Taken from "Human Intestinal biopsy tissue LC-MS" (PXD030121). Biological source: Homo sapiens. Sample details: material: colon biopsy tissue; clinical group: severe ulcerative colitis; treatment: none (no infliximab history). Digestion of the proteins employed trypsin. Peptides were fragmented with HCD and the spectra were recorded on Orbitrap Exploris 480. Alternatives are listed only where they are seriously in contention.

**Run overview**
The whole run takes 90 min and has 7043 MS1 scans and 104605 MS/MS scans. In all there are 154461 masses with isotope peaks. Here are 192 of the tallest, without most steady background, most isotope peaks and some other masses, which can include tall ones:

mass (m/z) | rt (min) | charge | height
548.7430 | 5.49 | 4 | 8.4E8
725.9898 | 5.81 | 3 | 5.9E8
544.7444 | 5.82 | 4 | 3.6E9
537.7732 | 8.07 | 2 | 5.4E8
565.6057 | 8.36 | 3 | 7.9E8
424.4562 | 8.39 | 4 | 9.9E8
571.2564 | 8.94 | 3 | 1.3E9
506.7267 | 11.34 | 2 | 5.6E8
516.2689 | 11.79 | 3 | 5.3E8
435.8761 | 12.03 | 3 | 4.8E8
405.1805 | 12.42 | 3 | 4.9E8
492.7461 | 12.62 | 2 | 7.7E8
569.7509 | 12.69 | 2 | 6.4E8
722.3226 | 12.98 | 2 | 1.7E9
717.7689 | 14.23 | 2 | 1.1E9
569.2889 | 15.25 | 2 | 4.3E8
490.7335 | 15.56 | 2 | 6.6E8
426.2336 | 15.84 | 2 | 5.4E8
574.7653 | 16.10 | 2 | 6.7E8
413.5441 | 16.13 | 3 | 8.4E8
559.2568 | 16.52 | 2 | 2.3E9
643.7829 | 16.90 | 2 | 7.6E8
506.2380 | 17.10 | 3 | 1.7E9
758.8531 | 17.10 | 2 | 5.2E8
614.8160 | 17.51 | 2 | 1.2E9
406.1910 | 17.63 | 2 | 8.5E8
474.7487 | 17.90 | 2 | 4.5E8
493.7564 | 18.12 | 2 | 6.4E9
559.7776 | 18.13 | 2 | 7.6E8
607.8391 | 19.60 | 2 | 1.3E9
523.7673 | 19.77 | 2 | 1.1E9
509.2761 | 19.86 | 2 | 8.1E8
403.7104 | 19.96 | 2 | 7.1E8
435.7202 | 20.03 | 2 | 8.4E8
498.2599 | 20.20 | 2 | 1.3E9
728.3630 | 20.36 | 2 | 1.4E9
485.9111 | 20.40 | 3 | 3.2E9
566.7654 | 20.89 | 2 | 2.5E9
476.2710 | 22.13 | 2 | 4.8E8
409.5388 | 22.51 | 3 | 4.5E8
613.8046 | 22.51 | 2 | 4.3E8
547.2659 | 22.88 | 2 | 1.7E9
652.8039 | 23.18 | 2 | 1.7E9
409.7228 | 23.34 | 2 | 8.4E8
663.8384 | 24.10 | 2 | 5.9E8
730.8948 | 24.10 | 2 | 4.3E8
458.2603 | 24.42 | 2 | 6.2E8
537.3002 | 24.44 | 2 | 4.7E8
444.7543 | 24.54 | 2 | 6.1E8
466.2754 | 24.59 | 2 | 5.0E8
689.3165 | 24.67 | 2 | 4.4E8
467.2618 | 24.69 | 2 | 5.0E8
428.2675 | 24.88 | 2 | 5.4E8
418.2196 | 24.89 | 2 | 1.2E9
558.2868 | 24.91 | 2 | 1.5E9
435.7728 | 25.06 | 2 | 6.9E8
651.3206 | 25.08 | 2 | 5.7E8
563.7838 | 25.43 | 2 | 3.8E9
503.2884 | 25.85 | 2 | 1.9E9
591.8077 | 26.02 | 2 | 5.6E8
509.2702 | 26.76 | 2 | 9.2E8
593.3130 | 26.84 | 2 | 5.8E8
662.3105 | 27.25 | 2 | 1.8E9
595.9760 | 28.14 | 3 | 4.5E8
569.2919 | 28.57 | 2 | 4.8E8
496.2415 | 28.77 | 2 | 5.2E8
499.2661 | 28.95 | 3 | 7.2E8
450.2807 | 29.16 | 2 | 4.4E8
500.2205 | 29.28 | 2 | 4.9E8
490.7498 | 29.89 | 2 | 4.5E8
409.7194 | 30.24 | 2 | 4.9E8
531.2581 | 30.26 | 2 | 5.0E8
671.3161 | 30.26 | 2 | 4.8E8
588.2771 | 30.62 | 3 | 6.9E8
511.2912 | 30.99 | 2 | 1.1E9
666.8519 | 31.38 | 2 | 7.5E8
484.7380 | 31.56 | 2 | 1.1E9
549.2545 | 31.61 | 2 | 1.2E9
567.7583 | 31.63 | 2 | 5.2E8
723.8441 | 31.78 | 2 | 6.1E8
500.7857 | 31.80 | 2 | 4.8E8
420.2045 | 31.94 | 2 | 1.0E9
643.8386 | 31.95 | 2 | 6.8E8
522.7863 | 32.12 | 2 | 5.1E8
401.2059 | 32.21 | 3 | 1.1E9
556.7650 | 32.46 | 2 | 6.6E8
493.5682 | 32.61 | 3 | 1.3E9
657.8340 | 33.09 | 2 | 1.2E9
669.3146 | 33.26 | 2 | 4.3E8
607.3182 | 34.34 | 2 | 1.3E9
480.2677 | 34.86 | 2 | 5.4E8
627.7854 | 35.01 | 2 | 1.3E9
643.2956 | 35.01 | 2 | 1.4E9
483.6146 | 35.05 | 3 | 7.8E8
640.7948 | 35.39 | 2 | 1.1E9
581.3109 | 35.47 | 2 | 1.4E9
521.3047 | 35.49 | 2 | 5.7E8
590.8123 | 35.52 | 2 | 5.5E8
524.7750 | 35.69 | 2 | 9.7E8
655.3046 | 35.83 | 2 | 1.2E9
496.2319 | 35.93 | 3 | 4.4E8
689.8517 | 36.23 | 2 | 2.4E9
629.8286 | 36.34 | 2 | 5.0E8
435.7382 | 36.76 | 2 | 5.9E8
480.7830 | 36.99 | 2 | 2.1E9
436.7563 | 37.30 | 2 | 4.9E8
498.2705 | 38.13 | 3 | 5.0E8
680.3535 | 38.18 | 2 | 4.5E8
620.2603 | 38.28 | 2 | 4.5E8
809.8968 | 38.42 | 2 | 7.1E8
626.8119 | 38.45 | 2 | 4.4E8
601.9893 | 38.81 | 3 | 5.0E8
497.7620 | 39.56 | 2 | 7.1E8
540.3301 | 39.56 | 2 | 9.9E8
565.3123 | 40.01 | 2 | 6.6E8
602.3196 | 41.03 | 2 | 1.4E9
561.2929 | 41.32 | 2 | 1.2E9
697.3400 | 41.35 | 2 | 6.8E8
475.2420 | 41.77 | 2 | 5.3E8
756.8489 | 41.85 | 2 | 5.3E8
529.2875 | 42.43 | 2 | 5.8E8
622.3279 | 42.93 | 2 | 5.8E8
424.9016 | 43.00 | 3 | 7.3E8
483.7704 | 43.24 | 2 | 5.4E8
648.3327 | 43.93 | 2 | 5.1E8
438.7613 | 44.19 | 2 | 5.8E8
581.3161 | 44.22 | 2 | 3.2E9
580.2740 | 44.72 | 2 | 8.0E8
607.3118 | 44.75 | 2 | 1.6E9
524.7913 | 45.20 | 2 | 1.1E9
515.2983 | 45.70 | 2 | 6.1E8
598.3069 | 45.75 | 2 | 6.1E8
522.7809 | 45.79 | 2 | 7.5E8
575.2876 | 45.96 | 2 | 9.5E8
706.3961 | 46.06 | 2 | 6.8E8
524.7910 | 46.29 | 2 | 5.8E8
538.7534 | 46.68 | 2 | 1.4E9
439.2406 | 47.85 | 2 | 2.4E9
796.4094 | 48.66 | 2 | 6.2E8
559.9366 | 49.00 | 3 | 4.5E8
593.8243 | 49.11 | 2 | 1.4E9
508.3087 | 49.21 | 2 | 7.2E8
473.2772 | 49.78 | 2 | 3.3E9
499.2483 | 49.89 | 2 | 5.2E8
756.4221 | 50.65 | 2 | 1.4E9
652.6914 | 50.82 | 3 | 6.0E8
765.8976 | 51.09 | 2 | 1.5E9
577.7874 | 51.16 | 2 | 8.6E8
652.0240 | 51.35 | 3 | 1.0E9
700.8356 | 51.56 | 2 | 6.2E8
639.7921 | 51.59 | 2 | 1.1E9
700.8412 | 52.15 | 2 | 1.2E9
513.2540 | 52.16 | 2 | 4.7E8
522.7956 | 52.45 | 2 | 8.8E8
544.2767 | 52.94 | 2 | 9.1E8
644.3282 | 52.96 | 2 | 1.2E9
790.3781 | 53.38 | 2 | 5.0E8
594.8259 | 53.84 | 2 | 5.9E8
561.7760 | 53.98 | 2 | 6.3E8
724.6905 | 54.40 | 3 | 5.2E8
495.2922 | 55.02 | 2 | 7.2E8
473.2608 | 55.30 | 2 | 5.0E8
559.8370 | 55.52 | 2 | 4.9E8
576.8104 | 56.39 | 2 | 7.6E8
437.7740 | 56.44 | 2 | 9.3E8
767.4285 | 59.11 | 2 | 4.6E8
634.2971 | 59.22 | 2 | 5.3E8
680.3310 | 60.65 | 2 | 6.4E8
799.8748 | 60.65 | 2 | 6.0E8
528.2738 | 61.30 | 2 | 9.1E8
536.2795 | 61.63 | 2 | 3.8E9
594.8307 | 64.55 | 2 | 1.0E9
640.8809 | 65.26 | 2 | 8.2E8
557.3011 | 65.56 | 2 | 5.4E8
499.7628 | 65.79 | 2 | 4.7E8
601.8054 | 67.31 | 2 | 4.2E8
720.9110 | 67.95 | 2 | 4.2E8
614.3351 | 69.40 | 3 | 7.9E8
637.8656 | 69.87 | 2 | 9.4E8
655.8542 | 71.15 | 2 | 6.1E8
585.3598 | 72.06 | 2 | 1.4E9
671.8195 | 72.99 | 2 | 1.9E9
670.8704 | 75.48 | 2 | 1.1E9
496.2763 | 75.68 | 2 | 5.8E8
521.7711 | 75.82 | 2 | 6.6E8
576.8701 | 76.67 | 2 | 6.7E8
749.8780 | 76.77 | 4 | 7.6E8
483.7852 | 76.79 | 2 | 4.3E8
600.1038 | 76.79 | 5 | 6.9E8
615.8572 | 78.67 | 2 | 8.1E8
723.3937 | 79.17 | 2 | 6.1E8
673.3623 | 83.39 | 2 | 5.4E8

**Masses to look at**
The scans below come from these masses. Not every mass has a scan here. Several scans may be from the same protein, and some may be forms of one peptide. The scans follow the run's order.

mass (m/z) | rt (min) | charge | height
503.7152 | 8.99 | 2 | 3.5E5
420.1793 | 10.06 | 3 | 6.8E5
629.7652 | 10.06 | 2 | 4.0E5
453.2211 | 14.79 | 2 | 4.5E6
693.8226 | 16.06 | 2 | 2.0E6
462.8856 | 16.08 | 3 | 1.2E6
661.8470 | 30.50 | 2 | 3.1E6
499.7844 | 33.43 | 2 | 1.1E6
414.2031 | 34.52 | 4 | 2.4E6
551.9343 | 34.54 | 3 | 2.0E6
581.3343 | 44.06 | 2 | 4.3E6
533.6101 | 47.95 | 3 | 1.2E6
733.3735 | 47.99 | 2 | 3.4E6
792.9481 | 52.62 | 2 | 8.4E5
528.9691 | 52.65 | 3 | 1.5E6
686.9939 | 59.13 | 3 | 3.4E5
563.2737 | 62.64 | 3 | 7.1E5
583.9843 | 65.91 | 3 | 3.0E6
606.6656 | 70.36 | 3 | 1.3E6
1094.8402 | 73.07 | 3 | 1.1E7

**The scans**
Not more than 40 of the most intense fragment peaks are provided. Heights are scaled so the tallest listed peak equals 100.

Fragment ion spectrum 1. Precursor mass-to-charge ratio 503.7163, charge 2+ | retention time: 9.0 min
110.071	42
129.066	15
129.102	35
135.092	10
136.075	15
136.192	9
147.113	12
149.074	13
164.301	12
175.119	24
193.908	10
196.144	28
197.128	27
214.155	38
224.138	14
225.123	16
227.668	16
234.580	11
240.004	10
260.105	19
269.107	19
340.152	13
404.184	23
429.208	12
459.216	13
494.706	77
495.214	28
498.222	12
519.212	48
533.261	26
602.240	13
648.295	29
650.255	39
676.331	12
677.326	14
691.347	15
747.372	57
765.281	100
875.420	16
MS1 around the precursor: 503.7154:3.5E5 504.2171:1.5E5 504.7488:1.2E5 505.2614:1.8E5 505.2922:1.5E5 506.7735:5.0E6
What each peak is:
175.119 y1
404.184 y3
519.212 y4
650.255 y5
765.281 y6
224.138 b2-H2O
225.123 b2-NH3
340.152 b3-NH3
214.155 a2
494.706 parent-H2O(2+)
Sequence: QIDMDNDR
Match probability: 99%
From: Peptidyl-prolyl cis-trans isomerase FKBP7 (FKBP7, Q9Y680)

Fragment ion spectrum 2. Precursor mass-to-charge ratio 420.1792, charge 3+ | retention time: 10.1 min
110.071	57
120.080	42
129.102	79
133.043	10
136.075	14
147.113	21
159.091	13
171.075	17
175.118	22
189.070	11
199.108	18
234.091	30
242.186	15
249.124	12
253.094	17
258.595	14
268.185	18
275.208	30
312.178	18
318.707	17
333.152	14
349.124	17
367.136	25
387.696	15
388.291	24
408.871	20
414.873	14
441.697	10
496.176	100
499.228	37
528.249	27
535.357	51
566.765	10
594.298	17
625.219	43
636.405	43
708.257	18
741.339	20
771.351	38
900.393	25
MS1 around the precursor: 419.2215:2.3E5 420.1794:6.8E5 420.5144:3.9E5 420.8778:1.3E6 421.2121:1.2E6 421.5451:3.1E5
What each peak is:
175.118 y1
312.178 y2
528.249 y4
771.351 y6
900.393 y7
499.228 y8(2+)
333.152 y8(3+)
441.697 y7-H2O(2+)
133.043 a1
234.091 a2
110.071 imm H
159.091 imm W
Sequence: C(cam)TPEGWSEHR
Match probability: 99%
From: Guanosine-3',5'-bis(diphosphate) 3'-pyrophosphohydrolase MESH1 (HDDC3, Q8N4P3)

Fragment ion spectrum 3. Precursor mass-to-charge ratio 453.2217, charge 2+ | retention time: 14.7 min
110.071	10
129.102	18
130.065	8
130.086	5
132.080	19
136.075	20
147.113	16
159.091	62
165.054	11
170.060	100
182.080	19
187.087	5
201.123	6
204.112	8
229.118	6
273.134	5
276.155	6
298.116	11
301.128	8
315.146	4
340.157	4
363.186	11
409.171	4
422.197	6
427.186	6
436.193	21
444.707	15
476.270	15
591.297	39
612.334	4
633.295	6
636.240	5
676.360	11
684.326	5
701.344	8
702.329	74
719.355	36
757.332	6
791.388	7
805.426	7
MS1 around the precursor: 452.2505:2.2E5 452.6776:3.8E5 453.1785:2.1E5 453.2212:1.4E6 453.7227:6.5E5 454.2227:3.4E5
What each peak is:
147.113 y1
276.155 y2
363.186 y3
476.270 y4
591.297 y5
719.355 y6
315.146 b2
129.102 y1-H2O
130.086 y1-NH3
701.344 y6-H2O
702.329 y6-NH3
298.116 b2-NH3
444.707 parent-NH3(2+)
201.123 internal LS
229.118 internal DL
159.091 imm W
Sequence: WQDLSEK
Match probability: 99%
From: Putative neutrophil cytosol factor 1B (NCF1B, A6NI72) (or a close relative)

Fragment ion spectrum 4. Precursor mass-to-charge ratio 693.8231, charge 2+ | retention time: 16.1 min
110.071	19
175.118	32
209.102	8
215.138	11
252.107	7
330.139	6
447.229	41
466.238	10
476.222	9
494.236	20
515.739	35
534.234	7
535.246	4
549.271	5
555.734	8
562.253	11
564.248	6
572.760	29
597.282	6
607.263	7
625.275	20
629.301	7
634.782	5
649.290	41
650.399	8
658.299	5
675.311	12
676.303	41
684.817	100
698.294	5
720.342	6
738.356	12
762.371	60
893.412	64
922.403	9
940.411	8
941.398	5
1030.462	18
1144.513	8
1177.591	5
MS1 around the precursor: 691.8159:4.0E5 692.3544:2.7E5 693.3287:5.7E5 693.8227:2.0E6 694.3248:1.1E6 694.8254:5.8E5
What each peak is:
175.118 y1
447.229 y4
562.253 y5
649.290 y6
762.371 y7
893.412 y8
1030.462 y9
515.739 y9(2+)
1144.513 y10
572.760 y10(2+)
629.301 y11(2+)
494.236 b4
625.275 b5
738.356 b6
940.411 b8
564.248 y10-NH3(2+)
476.222 b4-H2O
607.263 b5-H2O
720.342 b6-H2O
922.403 b8-H2O
215.138 a2
466.238 a4
597.282 a5
684.817 parent-H2O(2+)
252.107 internal NH
110.071 imm H
Sequence: ELNHMLSDTGNR
Match probability: 99%
From: Protein S100-A16 (S100A16, Q96FQ6)

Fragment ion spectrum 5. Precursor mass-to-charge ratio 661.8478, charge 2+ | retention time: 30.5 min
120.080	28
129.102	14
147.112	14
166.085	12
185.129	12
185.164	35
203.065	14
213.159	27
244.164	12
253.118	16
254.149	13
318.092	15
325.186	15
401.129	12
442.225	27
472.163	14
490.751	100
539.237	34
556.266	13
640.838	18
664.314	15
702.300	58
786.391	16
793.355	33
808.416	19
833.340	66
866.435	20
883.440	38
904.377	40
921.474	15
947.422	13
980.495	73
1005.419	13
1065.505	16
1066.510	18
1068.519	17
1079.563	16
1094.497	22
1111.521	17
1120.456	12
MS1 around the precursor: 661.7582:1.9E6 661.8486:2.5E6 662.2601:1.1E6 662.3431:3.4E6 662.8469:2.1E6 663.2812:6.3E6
What each peak is:
786.391 y7
883.440 y8
442.225 y8(2+)
980.495 y9
490.751 y9(2+)
185.129 b2
254.149 b3-H2O
325.186 b4-H2O
244.164 a3
Sequence: LASAPPPLC(cam)PSGR
Match probability: 85%
From: 5'-3' exonuclease PLD3 (PLD3, Q8IV08)

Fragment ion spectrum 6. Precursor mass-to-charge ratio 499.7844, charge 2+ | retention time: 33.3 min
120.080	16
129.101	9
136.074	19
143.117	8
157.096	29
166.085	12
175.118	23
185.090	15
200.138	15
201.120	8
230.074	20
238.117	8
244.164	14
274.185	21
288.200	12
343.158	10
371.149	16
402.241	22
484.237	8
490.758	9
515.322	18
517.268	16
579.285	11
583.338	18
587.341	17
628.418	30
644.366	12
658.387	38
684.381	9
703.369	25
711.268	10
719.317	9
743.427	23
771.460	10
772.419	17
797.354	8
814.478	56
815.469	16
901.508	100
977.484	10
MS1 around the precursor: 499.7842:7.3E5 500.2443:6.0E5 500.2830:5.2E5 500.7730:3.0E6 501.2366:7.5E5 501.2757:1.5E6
What each peak is:
175.118 y1
402.241 y3
515.322 y4
628.418 y5
743.427 y6
814.478 y7
901.508 y8
185.090 b2
371.149 b4
484.237 b5
238.117 b3-H2O
157.096 a2
343.158 a4
Sequence: PSADLILNR
Match probability: 99%
From: Putative neutrophil cytosol factor 1B (NCF1B, A6NI72) (or a close relative)

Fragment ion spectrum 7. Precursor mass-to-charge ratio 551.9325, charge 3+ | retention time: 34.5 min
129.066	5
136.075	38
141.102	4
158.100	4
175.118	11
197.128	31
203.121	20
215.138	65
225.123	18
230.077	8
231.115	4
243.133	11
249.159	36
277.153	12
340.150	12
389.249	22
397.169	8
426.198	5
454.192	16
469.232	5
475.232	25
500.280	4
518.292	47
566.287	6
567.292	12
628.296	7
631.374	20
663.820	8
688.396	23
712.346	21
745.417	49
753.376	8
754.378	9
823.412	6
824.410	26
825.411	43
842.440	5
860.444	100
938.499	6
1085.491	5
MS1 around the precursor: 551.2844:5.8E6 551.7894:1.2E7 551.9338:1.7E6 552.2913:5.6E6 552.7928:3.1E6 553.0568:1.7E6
What each peak is:
175.118 y1
1085.491 y8
628.296 y10(2+)
663.820 y11(2+)
712.346 y12(2+)
475.232 y12(3+)
231.115 b2
753.376 y13-NH3(2+)
203.121 a2
Sequence: MVPAAVSHSEFWHR
Match probability: 90%
From: BSD domain-containing protein 1 (BSDC1, Q9NW68)
Likely also present: EIDGGLETLR (2+), giving b2 243.133, y3 389.249, y4 518.292, y5 631.374, y6 688.396, y7 745.417, y8 860.444

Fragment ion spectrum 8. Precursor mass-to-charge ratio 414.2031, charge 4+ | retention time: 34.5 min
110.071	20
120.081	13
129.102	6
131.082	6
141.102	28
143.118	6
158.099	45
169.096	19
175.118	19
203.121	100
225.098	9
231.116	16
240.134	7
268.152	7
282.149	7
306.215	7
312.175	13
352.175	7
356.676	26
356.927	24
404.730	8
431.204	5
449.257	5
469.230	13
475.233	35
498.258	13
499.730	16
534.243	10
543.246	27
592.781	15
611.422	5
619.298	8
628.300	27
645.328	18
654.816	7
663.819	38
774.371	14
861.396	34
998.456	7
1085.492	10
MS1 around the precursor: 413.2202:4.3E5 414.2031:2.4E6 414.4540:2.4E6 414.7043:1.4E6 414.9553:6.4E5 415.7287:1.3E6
The same neutral mass as scan 7, in a different charge state and at about the same time. The peaks in common include scan 7's b2, y1, y8, y10(2+), y11(2+) and y12(3+).
What each peak is:
175.118 y1
312.175 y2
498.258 y3
645.328 y4
774.371 y5
861.396 y6
431.204 y6(2+)
998.456 y7
499.730 y7(2+)
1085.492 y8
543.246 y8(2+)
592.781 y9(2+)
628.300 y10(2+)
663.819 y11(2+)
475.233 y12(3+)
356.676 y12(4+)
231.116 b2
534.243 y8-H2O(2+)
619.298 y10-H2O(2+)
654.816 y11-H2O(2+)
203.121 a2
141.102 internal PA-CO
169.096 internal PA
225.098 internal SH
240.134 internal PAA
110.071 imm H
120.081 imm F
356.927 y12(4+) M+1
Sequence: MVPAAVSHSEFWHR
Match probability: 99%
From: BSD domain-containing protein 1 (BSDC1, Q9NW68)

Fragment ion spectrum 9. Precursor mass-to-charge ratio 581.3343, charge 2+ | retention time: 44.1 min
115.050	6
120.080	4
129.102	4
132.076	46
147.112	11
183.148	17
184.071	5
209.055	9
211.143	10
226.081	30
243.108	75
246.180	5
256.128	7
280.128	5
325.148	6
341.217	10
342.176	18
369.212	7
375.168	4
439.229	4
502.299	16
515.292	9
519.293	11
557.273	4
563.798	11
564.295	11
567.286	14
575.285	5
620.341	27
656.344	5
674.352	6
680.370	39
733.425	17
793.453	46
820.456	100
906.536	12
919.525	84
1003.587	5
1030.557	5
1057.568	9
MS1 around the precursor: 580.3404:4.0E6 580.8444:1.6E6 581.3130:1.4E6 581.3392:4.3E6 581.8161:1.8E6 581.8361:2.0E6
What each peak is:
439.229 y3
567.286 y4
680.370 y5
793.453 y6
906.536 y7
1003.587 y8
502.299 y8(2+)
256.128 b3
369.212 b4
341.217 a4
Sequence: TGPIILQTYR
Match probability: 99%
From: Putative neutrophil cytosol factor 1B (NCF1B, A6NI72) (or a close relative)

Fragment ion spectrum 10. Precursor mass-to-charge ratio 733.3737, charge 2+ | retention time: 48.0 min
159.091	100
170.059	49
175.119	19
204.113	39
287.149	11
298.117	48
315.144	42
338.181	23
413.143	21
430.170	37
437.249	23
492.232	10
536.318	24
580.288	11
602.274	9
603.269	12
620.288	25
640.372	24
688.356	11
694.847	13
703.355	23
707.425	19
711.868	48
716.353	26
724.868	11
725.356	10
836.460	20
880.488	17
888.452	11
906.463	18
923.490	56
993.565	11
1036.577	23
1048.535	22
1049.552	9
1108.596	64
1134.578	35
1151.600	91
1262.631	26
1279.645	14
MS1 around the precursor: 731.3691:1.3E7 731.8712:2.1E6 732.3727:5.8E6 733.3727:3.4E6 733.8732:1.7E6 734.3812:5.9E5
Relative to scan 3, the neutral mass is about 560.30 Da heavier. The peaks in common include that scan's b2. Shifted by that mass: scan 3's y2 to 836.460 (y6 here), y3 to 923.490 (y7 here), y4 to 1036.577 (y8 here), y5 to 1151.600 (y9 here).
What each peak is:
175.119 y1
338.181 y2
437.249 y3
536.318 y4
836.460 y6
923.490 y7
1036.577 y8
1151.600 y9
315.144 b2
430.170 b3
906.463 y7-NH3
1134.578 y9-NH3
1262.631 y10-NH3
298.117 b2-NH3
413.143 b3-NH3
287.149 a2
159.091 imm W
Sequence: WQDLSEK(carb)VVYR
Match probability: 90%
From: Putative neutrophil cytosol factor 1B (NCF1B, A6NI72) (or a close relative)

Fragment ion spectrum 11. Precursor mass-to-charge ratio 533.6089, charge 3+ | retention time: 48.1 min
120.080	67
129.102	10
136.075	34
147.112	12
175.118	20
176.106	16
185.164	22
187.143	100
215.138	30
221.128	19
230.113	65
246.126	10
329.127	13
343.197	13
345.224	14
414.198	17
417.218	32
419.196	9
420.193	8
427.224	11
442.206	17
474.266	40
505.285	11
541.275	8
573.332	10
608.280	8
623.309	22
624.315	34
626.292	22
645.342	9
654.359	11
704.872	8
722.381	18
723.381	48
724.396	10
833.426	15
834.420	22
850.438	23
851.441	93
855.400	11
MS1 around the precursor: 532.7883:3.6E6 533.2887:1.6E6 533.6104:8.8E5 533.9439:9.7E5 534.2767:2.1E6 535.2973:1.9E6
What each peak is: no ion series assigned
Sequence: no reliable match

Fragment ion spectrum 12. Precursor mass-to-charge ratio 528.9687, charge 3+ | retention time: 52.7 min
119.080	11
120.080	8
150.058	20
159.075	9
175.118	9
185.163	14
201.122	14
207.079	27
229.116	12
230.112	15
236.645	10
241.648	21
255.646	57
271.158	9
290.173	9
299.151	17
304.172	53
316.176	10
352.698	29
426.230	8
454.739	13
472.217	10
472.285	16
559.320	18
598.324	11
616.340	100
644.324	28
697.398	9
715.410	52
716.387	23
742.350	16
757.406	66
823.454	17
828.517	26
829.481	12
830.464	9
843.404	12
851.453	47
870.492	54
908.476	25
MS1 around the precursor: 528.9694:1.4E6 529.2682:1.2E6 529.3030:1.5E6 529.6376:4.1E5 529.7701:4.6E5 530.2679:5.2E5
What each peak is:
175.118 y1
472.285 y4
236.645 y4(2+)
559.320 y5
616.340 y6
715.410 y7
644.324 b6
757.406 b7
870.492 b8
271.158 y5-H2O(2+)
598.324 y6-H2O
697.398 y7-H2O
201.122 internal IS
Sequence: KGEISELLVGSPSIR
Match probability: 99%
From: BSD domain-containing protein 1 (BSDC1, Q9NW68)

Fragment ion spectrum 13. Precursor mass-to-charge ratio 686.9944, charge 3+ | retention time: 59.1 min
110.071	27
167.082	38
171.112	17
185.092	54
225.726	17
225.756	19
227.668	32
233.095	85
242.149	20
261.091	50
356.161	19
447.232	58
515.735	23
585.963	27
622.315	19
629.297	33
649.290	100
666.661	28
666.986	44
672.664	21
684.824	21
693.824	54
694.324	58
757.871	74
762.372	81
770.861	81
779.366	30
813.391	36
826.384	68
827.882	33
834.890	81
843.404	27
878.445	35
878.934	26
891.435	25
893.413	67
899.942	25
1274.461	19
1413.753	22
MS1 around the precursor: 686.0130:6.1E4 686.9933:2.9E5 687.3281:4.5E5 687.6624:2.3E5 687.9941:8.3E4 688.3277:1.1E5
Against scan 4, this peptide measures about 672.33 Da heavier. Shared peaks include scan 4's y4, y6, y7, y8, y9(2+) and y11(2+).
What each peak is:
447.232 y4
649.290 y6
762.372 y7
893.413 y8
515.735 y9(2+)
629.297 y11(2+)
693.824 y12(2+)
779.366 y13(2+)
843.404 y14(2+)
899.942 y15(2+)
261.091 b2
684.824 y12-H2O(2+)
770.861 y13-NH3(2+)
834.890 y14-NH3(2+)
891.435 y15-NH3(2+)
356.161 b3-H2O
233.095 a2
242.149 internal LQ
110.071 imm H
694.324 y12(2+) M+1
Sequence: EMLQK(carb)ELNHMLSDTGNR
Match probability: 85%
From: Protein S100-A16 (S100A16, Q96FQ6)

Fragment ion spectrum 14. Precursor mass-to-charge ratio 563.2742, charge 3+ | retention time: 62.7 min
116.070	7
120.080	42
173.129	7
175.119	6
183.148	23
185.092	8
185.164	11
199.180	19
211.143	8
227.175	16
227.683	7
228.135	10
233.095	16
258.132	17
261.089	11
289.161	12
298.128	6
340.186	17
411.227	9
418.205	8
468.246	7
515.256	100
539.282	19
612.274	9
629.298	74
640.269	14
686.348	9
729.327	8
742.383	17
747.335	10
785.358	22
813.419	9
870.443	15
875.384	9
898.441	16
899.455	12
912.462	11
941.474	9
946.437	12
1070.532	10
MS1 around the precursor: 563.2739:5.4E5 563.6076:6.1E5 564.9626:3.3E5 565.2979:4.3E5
What each peak is:
175.119 y1
289.161 y2
418.205 y3
515.256 y4
258.132 y4(2+)
629.298 y5
742.383 y6
813.419 y7
870.443 y8
941.474 y9
1070.532 y10
261.089 b2
747.335 b6
875.384 b8
946.437 b9
612.274 y5-NH3
729.327 b6-H2O
233.095 a2
183.148 internal PI-CO
211.143 internal PI
228.135 internal IN
340.186 internal PIE
411.227 internal PIEA
468.246 internal PIEAG
539.282 internal PIEAGA
120.080 imm F
Sequence: EMFPIEAGAINPENR
Match probability: 99%
From: Putative neutrophil cytosol factor 1B (NCF1B, A6NI72) (or a close relative)

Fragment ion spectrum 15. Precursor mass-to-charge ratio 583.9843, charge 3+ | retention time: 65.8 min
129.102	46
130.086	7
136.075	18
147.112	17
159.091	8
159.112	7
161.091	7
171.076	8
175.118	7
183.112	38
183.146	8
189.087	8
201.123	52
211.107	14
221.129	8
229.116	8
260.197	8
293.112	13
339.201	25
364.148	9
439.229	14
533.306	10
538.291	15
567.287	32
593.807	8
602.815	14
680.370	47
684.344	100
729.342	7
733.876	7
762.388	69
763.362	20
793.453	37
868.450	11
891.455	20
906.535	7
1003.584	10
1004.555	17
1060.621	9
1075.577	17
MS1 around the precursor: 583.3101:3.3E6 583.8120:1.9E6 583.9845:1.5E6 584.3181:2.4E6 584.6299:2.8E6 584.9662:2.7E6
Compared with scan 9, this peptide measures about 588.28 Da heavier. The peaks in common include that scan's y3, y4, y5, y6, y7 and y8.
What each peak is:
175.118 y1
439.229 y3
567.287 y4
680.370 y5
793.453 y6
906.535 y7
1003.584 y8
1060.621 y9
189.087 b2
171.076 b2-H2O
729.342 b8-H2O
161.091 a2
136.075 imm Y
Sequence: STATDITGPIILQTYR
Match probability: 99%
From: Putative neutrophil cytosol factor 1B (NCF1B, A6NI72) (or a close relative)
Likely also present: EVGVYEALKDDSWLK (3+), giving y1 147.112, b2 229.116, y2 260.197, y4 533.306, y6 763.362, y7 891.455, y9 1075.577

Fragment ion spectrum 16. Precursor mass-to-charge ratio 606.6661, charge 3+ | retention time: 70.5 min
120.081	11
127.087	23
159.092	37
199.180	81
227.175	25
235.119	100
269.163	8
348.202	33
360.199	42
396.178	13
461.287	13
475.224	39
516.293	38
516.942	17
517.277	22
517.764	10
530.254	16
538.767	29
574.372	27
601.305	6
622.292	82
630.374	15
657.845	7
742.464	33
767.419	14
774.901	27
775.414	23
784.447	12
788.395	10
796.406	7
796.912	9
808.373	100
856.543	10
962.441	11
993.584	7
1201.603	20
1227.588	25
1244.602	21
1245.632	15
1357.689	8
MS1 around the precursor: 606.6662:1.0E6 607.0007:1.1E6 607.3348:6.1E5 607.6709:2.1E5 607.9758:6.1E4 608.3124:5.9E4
What each peak is:
360.199 y3
475.224 y4
622.292 y5
808.373 y6
538.767 y8(2+)
1244.602 y10
1357.689 y11
796.406 y13(2+)
227.175 b2
461.287 b4
574.372 b5
742.464 b7
396.178 y6-NH3(2+)
962.441 y7-NH3
530.254 y8-NH3(2+)
1227.588 y10-NH3
993.584 b9-NH3
199.180 a2
235.119 internal PH
348.202 internal IPH
516.293 internal PHLPA
120.081 imm F
159.092 imm W
796.912 y13(2+) M+1
Sequence: IIPHLPAPK(carb)WFDGQR
Match probability: 90%
From: Putative neutrophil cytosol factor 1B (NCF1B, A6NI72) (or a close relative)

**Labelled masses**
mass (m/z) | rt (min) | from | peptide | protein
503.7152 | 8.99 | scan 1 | QIDMDNDR | FKBP7
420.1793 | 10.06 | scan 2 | C(cam)TPEGWSEHR | HDDC3
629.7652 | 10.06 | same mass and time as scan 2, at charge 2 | C(cam)TPEGWSEHR | HDDC3
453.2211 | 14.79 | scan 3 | WQDLSEK | NCF1B (or a close relative)
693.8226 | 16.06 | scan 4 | ELNHMLSDTGNR | S100A16
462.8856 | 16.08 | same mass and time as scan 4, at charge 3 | ELNHMLSDTGNR | S100A16
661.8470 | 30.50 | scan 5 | LASAPPPLC(cam)PSGR | PLD3
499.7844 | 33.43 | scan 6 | PSADLILNR | NCF1B (or a close relative)
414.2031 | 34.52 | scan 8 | MVPAAVSHSEFWHR | BSDC1
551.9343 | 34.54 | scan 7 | MVPAAVSHSEFWHR | BSDC1
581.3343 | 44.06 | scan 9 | TGPIILQTYR | NCF1B (or a close relative)
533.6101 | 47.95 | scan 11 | unknown | -
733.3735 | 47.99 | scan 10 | WQDLSEK(carb)VVYR | NCF1B (or a close relative)
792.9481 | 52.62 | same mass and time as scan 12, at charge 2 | KGEISELLVGSPSIR | BSDC1
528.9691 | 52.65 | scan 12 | KGEISELLVGSPSIR | BSDC1
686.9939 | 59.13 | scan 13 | EMLQK(carb)ELNHMLSDTGNR | S100A16
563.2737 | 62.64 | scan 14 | EMFPIEAGAINPENR | NCF1B (or a close relative)
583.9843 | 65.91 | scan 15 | STATDITGPIILQTYR | NCF1B (or a close relative)
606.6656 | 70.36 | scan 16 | IIPHLPAPK(carb)WFDGQR | NCF1B (or a close relative)
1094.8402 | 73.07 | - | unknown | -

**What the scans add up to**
- Scans 3, 6, 9, 10, 14, 15 and 16: 7 peptides of Putative neutrophil cytosol factor 1B (NCF1B, A6NI72). These scans cover residues 33-43, 57-86, 148-163 and 370-378 of its 391 residues. Each could also come from a close relative.
- Scans 4 and 13: 2 peptides of Protein S100-A16 (S100A16, Q96FQ6). These scans cover residues 40-56 of its 103 residues.
- Scans 7, 8 and 12: 2 peptides of BSD domain-containing protein 1 (BSDC1, Q9NW68). These scans cover residues 156-170 and 176-189 of its 430 residues.